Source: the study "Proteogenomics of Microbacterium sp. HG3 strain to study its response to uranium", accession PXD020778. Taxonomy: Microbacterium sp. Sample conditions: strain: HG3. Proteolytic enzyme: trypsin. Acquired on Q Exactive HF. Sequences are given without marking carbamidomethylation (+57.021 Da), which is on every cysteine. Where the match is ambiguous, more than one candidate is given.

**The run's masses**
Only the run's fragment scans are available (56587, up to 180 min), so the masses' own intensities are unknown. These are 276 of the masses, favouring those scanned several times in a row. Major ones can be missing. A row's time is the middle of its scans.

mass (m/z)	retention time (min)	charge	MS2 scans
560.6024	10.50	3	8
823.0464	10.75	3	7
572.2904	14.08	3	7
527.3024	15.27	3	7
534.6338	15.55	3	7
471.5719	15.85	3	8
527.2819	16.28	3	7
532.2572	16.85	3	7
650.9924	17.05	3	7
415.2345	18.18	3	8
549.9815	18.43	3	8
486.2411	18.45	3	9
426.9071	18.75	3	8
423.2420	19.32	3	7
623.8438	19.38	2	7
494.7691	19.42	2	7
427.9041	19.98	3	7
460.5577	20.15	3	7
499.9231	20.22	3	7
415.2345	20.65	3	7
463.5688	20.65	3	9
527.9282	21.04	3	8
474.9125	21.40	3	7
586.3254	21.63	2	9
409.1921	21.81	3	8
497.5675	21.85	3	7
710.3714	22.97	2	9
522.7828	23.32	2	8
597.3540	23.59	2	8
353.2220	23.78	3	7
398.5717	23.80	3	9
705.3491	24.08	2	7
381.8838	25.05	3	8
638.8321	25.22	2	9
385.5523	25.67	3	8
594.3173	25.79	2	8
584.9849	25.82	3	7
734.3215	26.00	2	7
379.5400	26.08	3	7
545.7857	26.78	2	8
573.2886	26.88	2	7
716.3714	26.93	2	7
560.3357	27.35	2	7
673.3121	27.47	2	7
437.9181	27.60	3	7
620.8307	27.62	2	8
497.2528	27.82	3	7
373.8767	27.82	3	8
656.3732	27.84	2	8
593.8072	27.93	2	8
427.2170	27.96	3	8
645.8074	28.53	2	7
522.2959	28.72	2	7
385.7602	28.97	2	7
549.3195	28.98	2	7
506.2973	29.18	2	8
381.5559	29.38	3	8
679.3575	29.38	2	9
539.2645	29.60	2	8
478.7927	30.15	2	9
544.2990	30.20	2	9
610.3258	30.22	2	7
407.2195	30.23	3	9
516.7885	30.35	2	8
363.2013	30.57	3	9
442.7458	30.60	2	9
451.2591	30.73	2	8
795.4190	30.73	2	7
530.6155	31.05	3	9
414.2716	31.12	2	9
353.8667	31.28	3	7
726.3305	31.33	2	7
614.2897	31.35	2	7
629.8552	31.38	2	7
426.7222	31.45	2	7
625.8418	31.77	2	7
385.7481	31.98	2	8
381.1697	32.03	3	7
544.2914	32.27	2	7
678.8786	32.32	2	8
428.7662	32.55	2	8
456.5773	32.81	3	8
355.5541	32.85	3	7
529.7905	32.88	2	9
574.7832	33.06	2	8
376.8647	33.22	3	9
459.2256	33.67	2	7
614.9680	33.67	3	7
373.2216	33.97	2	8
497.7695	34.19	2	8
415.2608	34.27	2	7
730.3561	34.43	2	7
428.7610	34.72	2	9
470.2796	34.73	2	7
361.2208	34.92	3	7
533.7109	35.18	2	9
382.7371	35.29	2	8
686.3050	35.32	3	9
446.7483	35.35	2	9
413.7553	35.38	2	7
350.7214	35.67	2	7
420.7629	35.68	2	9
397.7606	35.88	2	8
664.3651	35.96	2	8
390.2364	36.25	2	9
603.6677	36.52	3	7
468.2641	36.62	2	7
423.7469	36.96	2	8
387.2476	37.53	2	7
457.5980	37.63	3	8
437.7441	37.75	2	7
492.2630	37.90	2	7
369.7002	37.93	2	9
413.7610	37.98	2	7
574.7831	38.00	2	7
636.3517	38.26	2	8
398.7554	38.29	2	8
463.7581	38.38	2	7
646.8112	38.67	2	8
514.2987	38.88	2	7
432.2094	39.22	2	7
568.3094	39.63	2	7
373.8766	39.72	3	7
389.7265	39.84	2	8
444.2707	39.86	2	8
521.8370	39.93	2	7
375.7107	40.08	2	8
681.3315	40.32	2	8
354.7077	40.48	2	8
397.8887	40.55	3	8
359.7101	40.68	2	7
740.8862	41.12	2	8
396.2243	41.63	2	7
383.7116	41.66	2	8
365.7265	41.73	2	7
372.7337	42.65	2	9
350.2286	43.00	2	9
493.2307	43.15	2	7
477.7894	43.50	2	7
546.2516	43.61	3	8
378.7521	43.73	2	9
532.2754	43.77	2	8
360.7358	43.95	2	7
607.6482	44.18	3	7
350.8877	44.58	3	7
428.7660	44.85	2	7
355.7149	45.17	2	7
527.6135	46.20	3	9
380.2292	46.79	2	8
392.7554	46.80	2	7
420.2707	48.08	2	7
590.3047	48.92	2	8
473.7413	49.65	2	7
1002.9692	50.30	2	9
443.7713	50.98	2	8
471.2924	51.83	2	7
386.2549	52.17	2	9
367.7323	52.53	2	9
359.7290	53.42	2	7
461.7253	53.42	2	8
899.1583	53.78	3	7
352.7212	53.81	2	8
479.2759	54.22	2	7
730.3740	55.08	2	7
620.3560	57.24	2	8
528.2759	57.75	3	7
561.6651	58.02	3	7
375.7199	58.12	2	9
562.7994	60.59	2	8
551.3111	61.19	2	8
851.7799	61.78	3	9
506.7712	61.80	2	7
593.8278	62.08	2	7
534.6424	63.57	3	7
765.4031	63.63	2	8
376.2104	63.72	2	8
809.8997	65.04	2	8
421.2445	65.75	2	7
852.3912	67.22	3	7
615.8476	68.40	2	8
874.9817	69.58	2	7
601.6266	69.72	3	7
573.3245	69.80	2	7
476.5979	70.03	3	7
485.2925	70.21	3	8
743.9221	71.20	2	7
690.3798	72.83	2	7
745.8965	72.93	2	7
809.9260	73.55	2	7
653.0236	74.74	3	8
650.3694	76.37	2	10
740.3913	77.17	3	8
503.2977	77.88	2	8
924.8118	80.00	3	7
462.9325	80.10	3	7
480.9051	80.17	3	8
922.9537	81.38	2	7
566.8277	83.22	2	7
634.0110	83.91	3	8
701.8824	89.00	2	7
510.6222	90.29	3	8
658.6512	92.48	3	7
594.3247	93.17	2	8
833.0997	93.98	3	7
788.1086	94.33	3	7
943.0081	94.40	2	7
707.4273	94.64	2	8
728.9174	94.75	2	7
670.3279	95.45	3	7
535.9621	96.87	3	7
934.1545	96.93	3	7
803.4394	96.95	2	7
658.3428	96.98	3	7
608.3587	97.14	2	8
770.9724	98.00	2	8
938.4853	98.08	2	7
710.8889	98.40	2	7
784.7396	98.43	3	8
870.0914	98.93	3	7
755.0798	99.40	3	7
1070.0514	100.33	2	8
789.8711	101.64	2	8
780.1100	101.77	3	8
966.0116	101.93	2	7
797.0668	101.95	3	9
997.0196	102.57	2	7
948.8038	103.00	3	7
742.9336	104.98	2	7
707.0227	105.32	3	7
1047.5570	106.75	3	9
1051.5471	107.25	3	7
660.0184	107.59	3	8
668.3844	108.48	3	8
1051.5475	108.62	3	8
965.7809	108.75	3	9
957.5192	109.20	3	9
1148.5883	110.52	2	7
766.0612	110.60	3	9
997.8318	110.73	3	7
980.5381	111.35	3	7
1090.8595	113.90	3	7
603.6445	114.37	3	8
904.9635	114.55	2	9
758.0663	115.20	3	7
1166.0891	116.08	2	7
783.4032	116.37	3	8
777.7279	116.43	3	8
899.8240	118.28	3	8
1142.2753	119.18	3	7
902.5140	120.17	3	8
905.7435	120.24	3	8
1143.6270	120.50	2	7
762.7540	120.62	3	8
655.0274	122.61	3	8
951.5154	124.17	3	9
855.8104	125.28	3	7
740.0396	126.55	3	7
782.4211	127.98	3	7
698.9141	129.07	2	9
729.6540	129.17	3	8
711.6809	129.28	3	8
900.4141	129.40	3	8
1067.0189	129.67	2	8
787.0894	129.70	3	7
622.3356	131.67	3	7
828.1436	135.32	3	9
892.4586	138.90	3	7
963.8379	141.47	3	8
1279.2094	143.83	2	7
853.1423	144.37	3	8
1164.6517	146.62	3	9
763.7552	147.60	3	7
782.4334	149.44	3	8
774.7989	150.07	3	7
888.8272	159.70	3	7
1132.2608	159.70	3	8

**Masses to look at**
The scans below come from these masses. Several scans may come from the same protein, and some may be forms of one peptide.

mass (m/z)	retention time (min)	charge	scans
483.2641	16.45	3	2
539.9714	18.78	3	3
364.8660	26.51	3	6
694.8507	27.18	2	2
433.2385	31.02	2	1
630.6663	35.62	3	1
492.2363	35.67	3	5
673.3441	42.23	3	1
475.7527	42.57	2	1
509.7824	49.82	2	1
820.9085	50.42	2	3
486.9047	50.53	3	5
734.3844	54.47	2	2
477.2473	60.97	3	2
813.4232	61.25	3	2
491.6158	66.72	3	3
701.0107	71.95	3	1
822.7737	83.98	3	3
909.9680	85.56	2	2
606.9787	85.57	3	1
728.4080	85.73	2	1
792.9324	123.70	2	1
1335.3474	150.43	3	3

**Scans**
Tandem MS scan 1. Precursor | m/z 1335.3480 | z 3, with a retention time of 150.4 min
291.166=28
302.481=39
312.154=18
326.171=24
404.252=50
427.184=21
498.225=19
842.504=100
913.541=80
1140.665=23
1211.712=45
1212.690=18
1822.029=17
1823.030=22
Fragment matches: 291.166: y_3 +GSK, 404.252: y_4 +I, 842.504: y_8, 913.541: y_9 +A, 1140.665: y_11 +NL, 1211.712: y_12 +A, 1822.029: y_18, 326.171: int(PDL), 427.184: int(PDVD), 498.225: int(PDVDA), 1823.030: y_18 isotope
Putative IDs: {"GFPAYLADDLDGTESIGFIAEPDVDAIANLAPDLIIGSK": "weak, 60%", "something unlisted": "weak, 40%"}

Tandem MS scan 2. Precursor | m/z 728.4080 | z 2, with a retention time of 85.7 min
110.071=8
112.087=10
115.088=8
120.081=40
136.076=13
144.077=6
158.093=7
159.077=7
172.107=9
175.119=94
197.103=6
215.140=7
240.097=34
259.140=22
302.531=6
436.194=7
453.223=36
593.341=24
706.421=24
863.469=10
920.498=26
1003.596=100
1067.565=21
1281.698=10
Fragment matches: 175.119: y_1 +R, 593.341: y_5, 706.421: y_6 +I, 1003.596: y_9 +PSI, 240.097: b_2 +[Gln->pyro-Glu]-QQ, 453.223: b_4 +GR, 863.469: b_8, 920.498: b_9 +G, 1067.565: b_10 +F, 1281.698: b_12 +LT, 158.093: y_1-NH3, 259.140: y_2-NH3, 436.194: b_4-NH3, 215.140: int(LT), 112.087: imm(R-NH3), 120.081: imm(F)
Putative IDs: {"[Gln->pyro-Glu]-QQGRPSIIGFLTR": "very strong, 99%"}

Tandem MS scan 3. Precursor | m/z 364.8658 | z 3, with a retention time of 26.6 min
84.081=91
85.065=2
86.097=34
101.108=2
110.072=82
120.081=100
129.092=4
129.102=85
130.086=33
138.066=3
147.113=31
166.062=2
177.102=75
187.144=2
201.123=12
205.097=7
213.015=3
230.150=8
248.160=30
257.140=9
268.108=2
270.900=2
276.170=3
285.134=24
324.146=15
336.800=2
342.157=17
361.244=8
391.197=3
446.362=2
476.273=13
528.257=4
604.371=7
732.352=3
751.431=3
Fragment matches: 147.113: y_1 +K, 248.160: y_2 +T, 361.244: y_3 +I, 476.273: y_4 +D, 604.371: y_5 +K, 751.431: y_6 +F, 205.097: b_2 +GF, 342.157: b_3 +H, 732.352: b_6 +FKD, 129.102: y_1-H2O, 130.086: y_1-NH3, 230.150: y_2-H2O, 324.146: b_3-H2O, 177.102: a_2, 257.140: int(FH-CO), 276.170: int(FK), 285.134: int(FH), 391.197: int(FKD), 528.257: int(HFKD), 84.081: imm(K-NH3), 86.097: imm(L/I), 101.108: imm(K), 110.072: imm(H), 120.081: imm(F)
Putative IDs: {"GFHFKDITK": "very strong, 99%"}

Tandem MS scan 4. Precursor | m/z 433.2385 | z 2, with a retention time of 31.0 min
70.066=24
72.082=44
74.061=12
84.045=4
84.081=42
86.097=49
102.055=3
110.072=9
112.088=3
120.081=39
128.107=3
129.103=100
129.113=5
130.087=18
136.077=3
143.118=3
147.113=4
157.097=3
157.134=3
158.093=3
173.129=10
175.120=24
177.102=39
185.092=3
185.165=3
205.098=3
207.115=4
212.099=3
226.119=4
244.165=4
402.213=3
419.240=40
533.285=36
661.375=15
Fragment matches: 175.120: y_1 +R, 419.240: y_3 +PF, 533.285: y_4 +N, 661.375: y_5 +K, 205.098: b_2 +GF, 158.093: y_1-NH3, 402.213: y_3-NH3, 177.102: a_2, 70.066: imm(P), 84.081: imm(K-NH3), 112.088: imm(R-NH3), 120.081: imm(F), 129.113: imm(R)
Putative IDs: {"GFKNPFR": "strong, 95%"}

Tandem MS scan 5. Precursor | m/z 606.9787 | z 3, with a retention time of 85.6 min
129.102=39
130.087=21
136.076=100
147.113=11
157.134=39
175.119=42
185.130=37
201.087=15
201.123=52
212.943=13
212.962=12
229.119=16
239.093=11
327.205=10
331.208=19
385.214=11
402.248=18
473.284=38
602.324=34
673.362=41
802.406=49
Fragment matches: 175.119: y_1 +R, 331.208: y_3 +GV, 402.248: y_4 +A, 473.284: y_5 +A, 602.324: y_6 +E, 673.362: y_7 +A, 802.406: y_8 +E, 185.130: b_2 +AL, 385.214: b_4 +AE, 157.134: a_2, 201.087: int(AE), 201.123: int(LD-CO), 229.119: int(LD), 136.076: imm(Y)
Putative IDs: {"ALAELDAAYVEAEAAGVR": "very strong, 99%"}

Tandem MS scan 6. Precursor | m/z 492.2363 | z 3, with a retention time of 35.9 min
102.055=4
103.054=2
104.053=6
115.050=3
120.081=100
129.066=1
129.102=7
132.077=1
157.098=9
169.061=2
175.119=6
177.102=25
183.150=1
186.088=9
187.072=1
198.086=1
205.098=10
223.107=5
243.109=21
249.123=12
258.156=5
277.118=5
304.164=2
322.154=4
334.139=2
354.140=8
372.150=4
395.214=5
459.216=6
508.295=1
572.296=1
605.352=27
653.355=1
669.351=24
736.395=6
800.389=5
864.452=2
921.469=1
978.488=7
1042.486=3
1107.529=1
Fragment matches: 175.119: y_1 +R, 322.154: y_2 +M[Oxidation], 459.216: y_3 +H, 572.296: y_4 +L, 669.351: y_5 +P, 800.389: y_6 +M, 1042.486: y_9 +GGQ, 157.098: b_2 +VG, 304.164: b_3 +F, 258.156: y_2-CH4SO, 395.214: y_3-CH4SO, 508.295: y_4-CH4SO, 605.352: y_5-CH4SO, 736.395: y_6-CH4SO, 864.452: y_7-CH4SO, 921.469: y_8-CH4SO, 978.488: y_9-CH4SO, 1107.529: y_10-CH4SO, 129.102: a_2, 115.050: int(GG), 169.061: int(EG-H2O), 177.102: int(GF-CO), 186.088: int(GQ), 187.072: int(EG), 205.098: int(GF), 243.109: int(GGQ), 249.123: int(FE-CO), 277.118: int(FE), 334.139: int(GFE), 372.150: int(EGGQ), 102.055: imm(E), 104.053: imm(M), 120.081: imm(F)
Putative IDs: {"VGFEGGQMPLHM[Oxidation]R": "very strong, 99%"}

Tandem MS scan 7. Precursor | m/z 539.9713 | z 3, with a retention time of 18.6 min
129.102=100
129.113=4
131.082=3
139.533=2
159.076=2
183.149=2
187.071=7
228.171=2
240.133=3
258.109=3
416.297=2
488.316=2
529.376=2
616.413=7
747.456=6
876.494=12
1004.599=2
Fragment matches: 228.171: b_2 +KV, 129.113: imm(R)
Putative IDs: {"KVYPRAMGLVDAAAR": "weak, 60%", "something unlisted": "weak, 40%"}

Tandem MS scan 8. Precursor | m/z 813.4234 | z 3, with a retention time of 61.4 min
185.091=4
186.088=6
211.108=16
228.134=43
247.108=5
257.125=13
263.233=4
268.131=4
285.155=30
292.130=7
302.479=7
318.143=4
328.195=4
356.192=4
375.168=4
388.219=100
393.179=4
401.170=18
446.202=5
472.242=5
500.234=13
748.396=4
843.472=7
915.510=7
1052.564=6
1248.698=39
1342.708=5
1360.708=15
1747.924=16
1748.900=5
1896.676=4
Fragment matches: 388.219: y_4, 915.510: y_9, 1052.564: y_10 +H, 1248.698: y_12 +PV, 1747.924: y_17, 228.134: b_2 +VQ, 285.155: b_3 +G, 356.192: b_4 +A, 211.108: b_2-NH3, 268.131: b_3-NH3, 328.195: a_4, 185.091: int(PS), 186.088: int(QG), 257.125: int(QGA), 292.130: int(GAY), 393.179: int(GAYT), 500.234: int(PSTDV)
Putative IDs: {"VQGAYTAPSTDVPVHAELTIPGSK": "strong, 90%"}

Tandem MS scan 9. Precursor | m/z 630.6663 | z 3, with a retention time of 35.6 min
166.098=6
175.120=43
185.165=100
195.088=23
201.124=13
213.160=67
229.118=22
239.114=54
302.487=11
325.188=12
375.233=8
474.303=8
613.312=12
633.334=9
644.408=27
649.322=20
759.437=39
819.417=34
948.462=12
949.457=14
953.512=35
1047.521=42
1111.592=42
Fragment matches: 175.120: y_1 +R, 375.233: y_3 +LS, 474.303: y_4 +V, 644.408: y_6 +AV, 759.437: y_7 +D, 953.512: y_9 +GH, 1111.592: y_11 +SA, 239.114: b_2 +HT, 633.334: b_6-H2O, 185.165: int(VL-CO), 195.088: int(GH), 201.124: int(TV), 213.160: int(VL), 229.118: int(VE)
Putative IDs: {"HTVEALQSAGHDAVVLSR": "strong, 90%"}

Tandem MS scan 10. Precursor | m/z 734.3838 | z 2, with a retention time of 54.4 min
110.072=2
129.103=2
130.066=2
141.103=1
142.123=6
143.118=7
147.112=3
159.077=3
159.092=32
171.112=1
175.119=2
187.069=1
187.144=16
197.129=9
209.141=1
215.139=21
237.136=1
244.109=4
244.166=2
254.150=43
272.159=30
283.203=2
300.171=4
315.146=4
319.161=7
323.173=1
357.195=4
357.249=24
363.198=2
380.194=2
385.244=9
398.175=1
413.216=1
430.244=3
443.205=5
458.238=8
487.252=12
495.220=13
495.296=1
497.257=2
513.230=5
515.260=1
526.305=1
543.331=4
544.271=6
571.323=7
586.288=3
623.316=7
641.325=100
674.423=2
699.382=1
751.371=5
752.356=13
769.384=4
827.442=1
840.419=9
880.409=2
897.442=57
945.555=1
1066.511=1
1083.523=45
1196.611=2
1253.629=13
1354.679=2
Fragment matches: 147.112: y_1 +K, 319.161: y_3 +GD, 487.252: y_5 +PA, 544.271: y_6 +G, 641.325: y_7 +P, 769.384: y_8 +Q, 840.419: y_9 +A, 897.442: y_10 +G, 1083.523: y_11 +W, 1196.611: y_12 +L, 1253.629: y_13 +G, 1354.679: y_14 +T, 215.139: b_2 +IT, 272.159: b_3 +G, 385.244: b_4 +L, 571.323: b_5 +W, 699.382: b_7 +GA, 827.442: b_8 +Q, 129.103: y_1-H2O, 623.316: y_7-H2O, 751.371: y_8-H2O, 752.356: y_8-NH3, 880.409: y_10-NH3, 197.129: b_2-H2O, 254.150: b_3-H2O, 187.144: a_2, 244.166: a_3, 357.249: a_4, 543.331: a_5, 143.118: int(GL-CO), 159.077: int(TG), 171.112: int(GL), 244.109: int(WG), 300.171: int(LW), 315.146: int(WGA), 323.173: int(PGPA), 357.195: int(GLW), 380.194: int(QPGP), 443.205: int(WGAQ), 458.238: int(TGLW), 495.220: int(PGPAGD), 159.092: imm(W)
Putative IDs: {"ITGLWGAQPGPAGDK": "very strong, 99%"}

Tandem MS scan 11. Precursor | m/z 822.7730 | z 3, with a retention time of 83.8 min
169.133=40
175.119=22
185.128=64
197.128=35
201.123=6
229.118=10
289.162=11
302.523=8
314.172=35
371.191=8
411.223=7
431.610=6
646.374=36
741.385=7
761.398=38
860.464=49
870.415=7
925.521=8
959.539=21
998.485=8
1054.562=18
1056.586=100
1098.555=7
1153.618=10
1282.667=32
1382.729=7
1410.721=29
Fragment matches: 175.119: y_1 +R, 289.162: y_2 +N, 646.374: y_5 +MII, 761.398: y_6 +D, 860.464: y_7 +V, 959.539: y_8 +V, 1056.586: y_9 +P, 185.128: b_2 +IA, 314.172: b_3 +E, 925.521: b_9, 1054.562: b_10 +E, 1153.618: b_11 +V, 1282.667: b_12 +E, 1410.721: b_13 +Q, 1382.729: a_13, 169.133: int(PV-CO), 197.128: int(PV), 201.123: int(EV-CO), 229.118: int(EV), 371.191: int(AEVA), 411.223: int(PVVD)
Putative IDs: {"IAEVAADRVEVEQPVVDMIINR": "very strong, 99%"}

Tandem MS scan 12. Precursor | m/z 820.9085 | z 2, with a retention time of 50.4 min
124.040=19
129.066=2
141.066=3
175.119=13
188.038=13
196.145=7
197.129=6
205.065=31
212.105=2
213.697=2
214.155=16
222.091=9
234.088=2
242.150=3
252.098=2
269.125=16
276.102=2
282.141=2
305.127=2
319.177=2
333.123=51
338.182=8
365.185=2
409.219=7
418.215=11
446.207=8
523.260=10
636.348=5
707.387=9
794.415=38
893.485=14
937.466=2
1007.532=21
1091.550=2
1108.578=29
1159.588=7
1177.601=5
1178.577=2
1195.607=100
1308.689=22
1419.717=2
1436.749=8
Fragment matches: 175.119: y_1 +R, 338.182: y_2 +Y, 409.219: y_3 +A, 523.260: y_4 +N, 636.348: y_5 +L, 707.387: y_6 +A, 794.415: y_7 +S, 893.485: y_8 +V, 1007.532: y_9 +N, 1108.578: y_10 +T, 1195.607: y_11 +S, 1308.689: y_12 +I, 1436.749: y_13 +Q, 205.065: b_2 +GM[Oxidation], 333.123: b_3 +Q, 446.207: b_4 +I, 1091.550: y_10-NH3, 1177.601: y_11-H2O, 1178.577: y_11-NH3, 1419.717: y_13-NH3, 141.066: b_2-CH4SO, 269.125: b_3-CH4SO, 305.127: a_3, 418.215: a_4, 214.155: int(QI-CO), 242.150: int(QI), 276.102: int(M[Oxidation]Q)
Putative IDs: {"GM[Oxidation]QISTNVSALNAYR": "very strong, 99%"}

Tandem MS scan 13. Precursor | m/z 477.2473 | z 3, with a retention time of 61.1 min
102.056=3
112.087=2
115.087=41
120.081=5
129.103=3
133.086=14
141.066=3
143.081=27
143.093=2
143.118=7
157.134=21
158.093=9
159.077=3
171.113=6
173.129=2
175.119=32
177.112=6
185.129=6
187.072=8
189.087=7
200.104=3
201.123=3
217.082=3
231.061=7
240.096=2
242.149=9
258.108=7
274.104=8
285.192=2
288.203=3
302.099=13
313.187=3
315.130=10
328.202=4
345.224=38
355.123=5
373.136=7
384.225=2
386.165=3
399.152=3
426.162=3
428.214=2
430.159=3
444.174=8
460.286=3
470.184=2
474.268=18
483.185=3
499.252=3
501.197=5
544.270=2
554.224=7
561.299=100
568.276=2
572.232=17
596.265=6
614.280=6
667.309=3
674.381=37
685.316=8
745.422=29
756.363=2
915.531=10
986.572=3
Fragment matches: 175.119: y_1 +R, 288.203: y_2 +L, 345.224: y_3 +G, 474.268: y_4 +E, 561.299: y_5 +S, 674.381: y_6 +I, 745.422: y_7 +A, 915.531: y_9 +GL, 986.572: y_10 +A, 143.081: b_2 +AA, 258.108: b_3 +D, 373.136: b_4 +D, 444.174: b_5 +A, 572.232: b_7 +AG, 685.316: b_8 +L, 158.093: y_1-NH3, 328.202: y_3-NH3, 544.270: y_5-NH3, 240.096: b_3-H2O, 355.123: b_4-H2O, 426.162: b_5-H2O, 554.224: b_7-H2O, 667.309: b_8-H2O, 115.087: a_2, 143.118: int(GL-CO), 157.134: int(LA-CO), 159.077: int(AD-CO), 171.113: int(GL), 173.129: int(IS-CO), 185.129: int(LA), 187.072: int(AD), 189.087: int(SE-CO), 200.104: int(AAG), 201.123: int(IS), 217.082: int(SE), 231.061: int(DD), 242.149: int(AGL), 274.104: int(SEG), 302.099: int(ADD), 313.187: int(AAGL), 315.130: int(DAAG), 102.056: imm(E), 112.087: imm(R-NH3)
Putative IDs: {"AADDAAGLAISEGLR": "very strong, 99%"}

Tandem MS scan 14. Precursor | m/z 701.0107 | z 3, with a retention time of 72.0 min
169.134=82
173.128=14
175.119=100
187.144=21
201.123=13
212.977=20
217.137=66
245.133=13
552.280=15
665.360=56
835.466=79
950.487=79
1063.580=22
Fragment matches: 175.119: y_1 +R, 552.280: y_4 +YVD, 665.360: y_5 +L, 835.466: y_7 +GI, 950.487: y_8 +D, 1063.580: y_9 +L, 245.133: b_2 +IM, 217.137: a_2
Putative IDs: {"IMQHEFDHLDGILYVDR": "strong, 90%"}

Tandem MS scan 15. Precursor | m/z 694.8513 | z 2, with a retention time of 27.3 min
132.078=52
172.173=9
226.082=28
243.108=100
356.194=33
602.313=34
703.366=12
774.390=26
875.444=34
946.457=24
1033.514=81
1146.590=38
Fragment matches: 602.313: y_5, 703.366: y_6 +T, 774.390: y_7 +A, 875.444: y_8 +T, 1033.514: y_10 +SA, 1146.590: y_11 +I, 243.108: b_2 +NQ, 356.194: b_3 +I, 226.082: b_2-NH3
Putative IDs: {"NQISATATPGCIR": "very strong, 99%"}

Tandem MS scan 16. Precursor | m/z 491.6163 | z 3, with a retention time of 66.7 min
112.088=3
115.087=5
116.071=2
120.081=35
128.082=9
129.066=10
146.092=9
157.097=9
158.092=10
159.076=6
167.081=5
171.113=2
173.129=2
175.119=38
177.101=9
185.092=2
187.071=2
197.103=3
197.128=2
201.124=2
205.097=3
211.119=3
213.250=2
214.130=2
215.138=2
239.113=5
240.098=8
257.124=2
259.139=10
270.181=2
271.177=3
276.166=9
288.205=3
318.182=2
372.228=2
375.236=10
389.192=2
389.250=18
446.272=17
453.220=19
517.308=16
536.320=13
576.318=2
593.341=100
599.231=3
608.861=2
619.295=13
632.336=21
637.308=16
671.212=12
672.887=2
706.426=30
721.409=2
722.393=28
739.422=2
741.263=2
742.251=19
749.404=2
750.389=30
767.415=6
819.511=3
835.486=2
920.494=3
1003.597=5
Compared with scan 2, the neutral mass is about 17.03 Da heavier. Shared peaks include that scan's y_1, y_5, y_6 and y_9. Moved by the same mass: scan 2's b_2 to 257.124.
Fragment matches: 175.119: y_1 +R, 276.166: y_2 +T, 389.250: y_3 +L, 536.320: y_4 +F, 593.341: y_5 +G, 706.426: y_6 +I, 819.511: y_7 +I, 1003.597: y_9 +PS, 608.861: y_11++ +GR, 672.887: y_12++ +Q, 257.124: b_2 +QQ, 767.415: b_7, 158.092: y_1-NH3, 259.139: y_2-NH3, 372.228: y_3-NH3, 576.318: y_5-NH3, 239.113: b_2-H2O, 240.098: b_2-NH3, 453.220: b_4-NH3, 637.308: b_6-NH3, 749.404: b_7-H2O, 750.389: b_7-NH3, 920.494: b_9-NH3, 739.422: a_7, 157.097: int(PS-CO), 167.081: int(PS-H2O), 171.113: int(IG), 173.129: int(SI-CO), 177.101: int(GF-CO), 185.092: int(PS), 197.128: int(LT-H2O), 201.124: int(SI), 205.097: int(GF), 214.130: int(GR), 215.138: int(LT), 318.182: int(IGF), 112.088: imm(R-NH3), 120.081: imm(F)
Putative IDs: {"QQGRPSIIGFLTR": "very strong, 99%"}

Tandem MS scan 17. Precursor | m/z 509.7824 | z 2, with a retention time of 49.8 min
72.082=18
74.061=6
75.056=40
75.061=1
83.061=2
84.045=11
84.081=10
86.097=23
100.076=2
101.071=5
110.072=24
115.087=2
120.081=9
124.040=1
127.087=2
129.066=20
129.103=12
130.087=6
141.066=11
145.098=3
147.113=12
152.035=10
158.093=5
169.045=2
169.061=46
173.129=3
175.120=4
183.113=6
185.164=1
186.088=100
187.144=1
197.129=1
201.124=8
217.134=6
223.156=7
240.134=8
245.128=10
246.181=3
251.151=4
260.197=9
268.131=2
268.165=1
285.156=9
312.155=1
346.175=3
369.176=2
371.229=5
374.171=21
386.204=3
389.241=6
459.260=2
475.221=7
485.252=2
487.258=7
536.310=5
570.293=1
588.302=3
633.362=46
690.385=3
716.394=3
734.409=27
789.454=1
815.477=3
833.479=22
Fragment matches: 147.113: y_1 +K, 260.197: y_2 +L, 389.241: y_3 +E, 536.310: y_4 +F, 633.362: y_5 +P, 734.409: y_6 +T, 833.479: y_7 +V, 186.088: b_2 +GQ, 285.156: b_3 +V, 386.204: b_4 +T, 129.103: y_1-H2O, 130.087: y_1-NH3, 371.229: y_3-H2O, 716.394: y_6-H2O, 169.061: b_2-NH3, 268.131: b_3-NH3, 369.176: b_4-NH3, 158.093: a_2, 173.129: int(VT-CO), 183.113: int(VT-H2O), 201.124: int(VT), 217.134: int(PF-CO), 245.128: int(PF), 346.175: int(TPF), 374.171: int(PFE), 475.221: int(TPFE), 487.258: int(PFEL), 72.082: imm(V), 74.061: imm(T), 84.045: imm(E-H2O), 84.081: imm(K-NH3), 86.097: imm(L/I), 101.071: imm(Q), 120.081: imm(F)
Putative IDs: {"GQVTPFELK": "very strong, 99%"}

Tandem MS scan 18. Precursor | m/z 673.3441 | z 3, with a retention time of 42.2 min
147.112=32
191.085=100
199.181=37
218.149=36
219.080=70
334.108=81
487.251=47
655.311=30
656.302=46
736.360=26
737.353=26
Fragment matches: 147.112: y_1 +K, 218.149: y_2 +A, 219.080: b_2 +M[Oxidation]A, 334.108: b_3 +D, 191.085: a_2
Putative IDs: {"M[Oxidation]ADLETAGELRPTQASLAK": "weak, 60%", "something unlisted": "weak, 40%"}

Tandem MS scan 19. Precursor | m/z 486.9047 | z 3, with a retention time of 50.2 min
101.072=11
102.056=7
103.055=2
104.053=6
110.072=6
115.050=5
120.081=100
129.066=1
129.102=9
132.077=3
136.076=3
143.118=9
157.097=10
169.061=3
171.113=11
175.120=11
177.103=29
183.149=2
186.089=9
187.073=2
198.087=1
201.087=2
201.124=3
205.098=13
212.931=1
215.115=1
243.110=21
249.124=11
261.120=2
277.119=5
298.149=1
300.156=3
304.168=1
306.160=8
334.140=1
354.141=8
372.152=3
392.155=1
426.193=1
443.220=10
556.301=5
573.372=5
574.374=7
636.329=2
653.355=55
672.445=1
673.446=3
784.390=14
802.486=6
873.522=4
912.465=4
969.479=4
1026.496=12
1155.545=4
Compared with scan 6, this peptide measures about 15.99 Da lighter. Recurring here: that scan's b_2, b_3 and y_1. Moved by the same mass: scan 6's y_2 to 306.160, y_3 to 443.220, y_4 to 556.301, y_5 to 653.355, y_6 to 784.390.
Fragment matches: 175.120: y_1 +R, 306.160: y_2 +M, 443.220: y_3 +H, 556.301: y_4 +L, 653.355: y_5 +P, 784.390: y_6 +M, 912.465: y_7 +Q, 969.479: y_8 +G, 1026.496: y_9 +G, 1155.545: y_10 +E, 157.097: b_2 +VG, 304.168: b_3 +F, 426.193: y_3-NH3, 636.329: y_5-NH3, 129.102: a_2, 115.050: int(GG), 169.061: int(EG-H2O), 177.103: int(GF-CO), 186.089: int(GQ), 187.073: int(EG), 205.098: int(GF), 243.110: int(GGQ), 249.124: int(FE-CO), 277.119: int(FE), 334.140: int(GFE), 372.152: int(EGGQ), 101.072: imm(Q), 102.056: imm(E), 104.053: imm(M), 110.072: imm(H), 120.081: imm(F)
Putative IDs: {"VGFEGGQMPLHMR": "very strong, 99%"}

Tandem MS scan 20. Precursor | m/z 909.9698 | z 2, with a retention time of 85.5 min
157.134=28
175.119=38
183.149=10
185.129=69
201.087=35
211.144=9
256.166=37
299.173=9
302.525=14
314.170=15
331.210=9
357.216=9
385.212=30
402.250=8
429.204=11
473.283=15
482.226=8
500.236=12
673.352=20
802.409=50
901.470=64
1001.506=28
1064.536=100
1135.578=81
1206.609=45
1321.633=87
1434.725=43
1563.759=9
Same neutral mass as scan 5, in a different charge state and at about the same time. Shared peaks include that scan's b_2, b_4, y_1, y_3, y_4, y_5, y_7 and y_8.
Fragment matches: 175.119: y_1 +R, 331.210: y_3 +GV, 402.250: y_4 +A, 473.283: y_5 +A, 673.352: y_7 +AE, 802.409: y_8 +E, 901.470: y_9 +V, 1064.536: y_10 +Y, 1135.578: y_11 +A, 1206.609: y_12 +A, 1321.633: y_13 +D, 1434.725: y_14 +L, 1563.759: y_15 +E, 185.129: b_2 +AL, 256.166: b_3 +A, 385.212: b_4 +E, 157.134: a_2, 357.216: a_4, 201.087: int(AE), 299.173: int(AAGV), 314.170: int(LAE)
Putative IDs: {"ALAELDAAYVEAEAAGVR": "very strong, 99%"}

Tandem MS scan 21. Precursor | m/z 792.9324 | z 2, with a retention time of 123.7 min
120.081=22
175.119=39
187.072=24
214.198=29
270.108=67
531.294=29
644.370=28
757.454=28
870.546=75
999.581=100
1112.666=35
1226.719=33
Fragment matches: 175.119: y_1 +R, 531.294: y_4 +DQL, 644.370: y_5 +L, 757.454: y_6 +L, 870.546: y_7 +L, 999.581: y_8 +E, 1112.666: y_9 +L, 1226.719: y_10 +N, 187.072: b_2 +DA, 270.108: b_3-H2O
Putative IDs: {"DATANLELLLDQLR": "very strong, 99%"}

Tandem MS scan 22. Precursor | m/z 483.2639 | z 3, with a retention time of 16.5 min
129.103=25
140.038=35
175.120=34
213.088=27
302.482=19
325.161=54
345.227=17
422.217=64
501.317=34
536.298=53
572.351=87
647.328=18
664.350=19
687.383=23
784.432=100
Fragment matches: 175.120: y_1 +R, 345.227: y_3 +GI, 501.317: y_5 +GV, 572.351: y_6 +A, 687.383: y_7 +D, 784.432: y_8 +P, 536.298: b_5, 664.350: b_6 +Q, 325.161: b_3-NH3, 422.217: b_4-NH3, 647.328: b_6-NH3, 213.088: int(PD)
Putative IDs: {"QGRPPQPDAGVGIR": "very strong, 99%"}

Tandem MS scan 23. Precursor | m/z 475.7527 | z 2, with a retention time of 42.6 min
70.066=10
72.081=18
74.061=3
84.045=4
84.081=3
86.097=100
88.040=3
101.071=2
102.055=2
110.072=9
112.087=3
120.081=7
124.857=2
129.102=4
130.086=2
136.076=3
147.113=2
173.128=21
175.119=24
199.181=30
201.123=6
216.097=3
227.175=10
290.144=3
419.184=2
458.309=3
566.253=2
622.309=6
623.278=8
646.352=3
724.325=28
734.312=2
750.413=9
Fragment matches: 175.119: y_1 +R, 290.144: y_2 +D, 419.184: y_3 +E, 566.253: y_4 +F, 623.278: y_5 +G, 724.325: y_6 +T, 227.175: b_2 +LL, 199.181: a_2, 74.061: imm(T), 84.045: imm(E-H2O), 86.097: imm(L/I), 88.040: imm(D), 102.055: imm(E), 112.087: imm(R-NH3), 120.081: imm(F)
Putative IDs: {"LLTGFEDR": "very strong, 99%"}

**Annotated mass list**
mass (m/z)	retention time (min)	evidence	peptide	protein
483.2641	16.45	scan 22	QGRPPQPDAGVGIR	-
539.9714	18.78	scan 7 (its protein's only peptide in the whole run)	KVYPRAMGLVDAAAR (uncertain)	DNA-directed DNA polymerase (A0AAD3X5N3), if the peptide is right (rests on one peptide)
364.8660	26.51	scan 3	GFHFKDITK	Xylose transport system permease protein XylH (A0A4Y4B780)
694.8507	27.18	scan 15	NQISATATPGCIR	-
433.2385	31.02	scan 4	GFKNPFR	rplO
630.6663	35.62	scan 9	HTVEALQSAGHDAVVLSR	-
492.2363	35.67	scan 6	VGFEGGQMPLHM[Oxidation]R	rplO
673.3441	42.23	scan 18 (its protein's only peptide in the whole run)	M[Oxidation]ADLETAGELRPTQASLAK (uncertain)	Acyl-CoA dehydrogenase family protein (A0AAJ5VCZ0), if the peptide is right (rests on one peptide)
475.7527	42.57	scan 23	LLTGFEDR	-
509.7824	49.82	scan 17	GQVTPFELK	-
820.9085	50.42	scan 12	GM[Oxidation]QISTNVSALNAYR	Flagellin (A0AAD3X1E7)
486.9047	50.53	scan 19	VGFEGGQMPLHMR	rplO
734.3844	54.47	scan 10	ITGLWGAQPGPAGDK	Iron-siderophore ABC transporter substrate-binding protein (A0AAJ5VBY4)
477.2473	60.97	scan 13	AADDAAGLAISEGLR	Flagellin (A0AAD3X1E7)
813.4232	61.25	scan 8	VQGAYTAPSTDVPVHAELTIPGSK	-
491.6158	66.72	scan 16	QQGRPSIIGFLTR	Xylose transport system permease protein XylH (A0A4Y4B780)
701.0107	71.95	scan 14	IMQHEFDHLDGILYVDR	def
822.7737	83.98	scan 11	IAEVAADRVEVEQPVVDMIINR	-
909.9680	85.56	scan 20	ALAELDAAYVEAEAAGVR	-
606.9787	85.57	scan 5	ALAELDAAYVEAEAAGVR	-
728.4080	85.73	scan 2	[Gln->pyro-Glu]-QQGRPSIIGFLTR	Xylose transport system permease protein XylH (A0A4Y4B780)
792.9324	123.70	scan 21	DATANLELLLDQLR	-
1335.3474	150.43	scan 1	GFPAYLADDLDGTESIGFIAEPDVDAIANLAPDLIIGSK (uncertain)	Iron-siderophore ABC transporter substrate-binding protein (A0AAJ5VBY4), if the peptide is right

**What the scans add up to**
- Scans 2, 3 and 16: 2 peptides of Xylose transport system permease protein XylH (MLI01_25330, A0A4Y4B780, Microbacterium maritypicum). These scans cover residues 11-19 and 408-420 of its 456 residues.
- Scans 4, 6 and 19: 2 peptides of 50S ribosomal protein L15 (rplO, A0ACD4B4E9, Microbacterium maritypicum). These scans cover residues 114-126 and 132-138 of its 211 residues.
- Scans 12 and 13: 2 peptides of Flagellin (F6W70_14100, A0AAD3X1E7, Microbacterium maritypicum). These scans cover residues 2-16 and 41-55 of its 276 residues.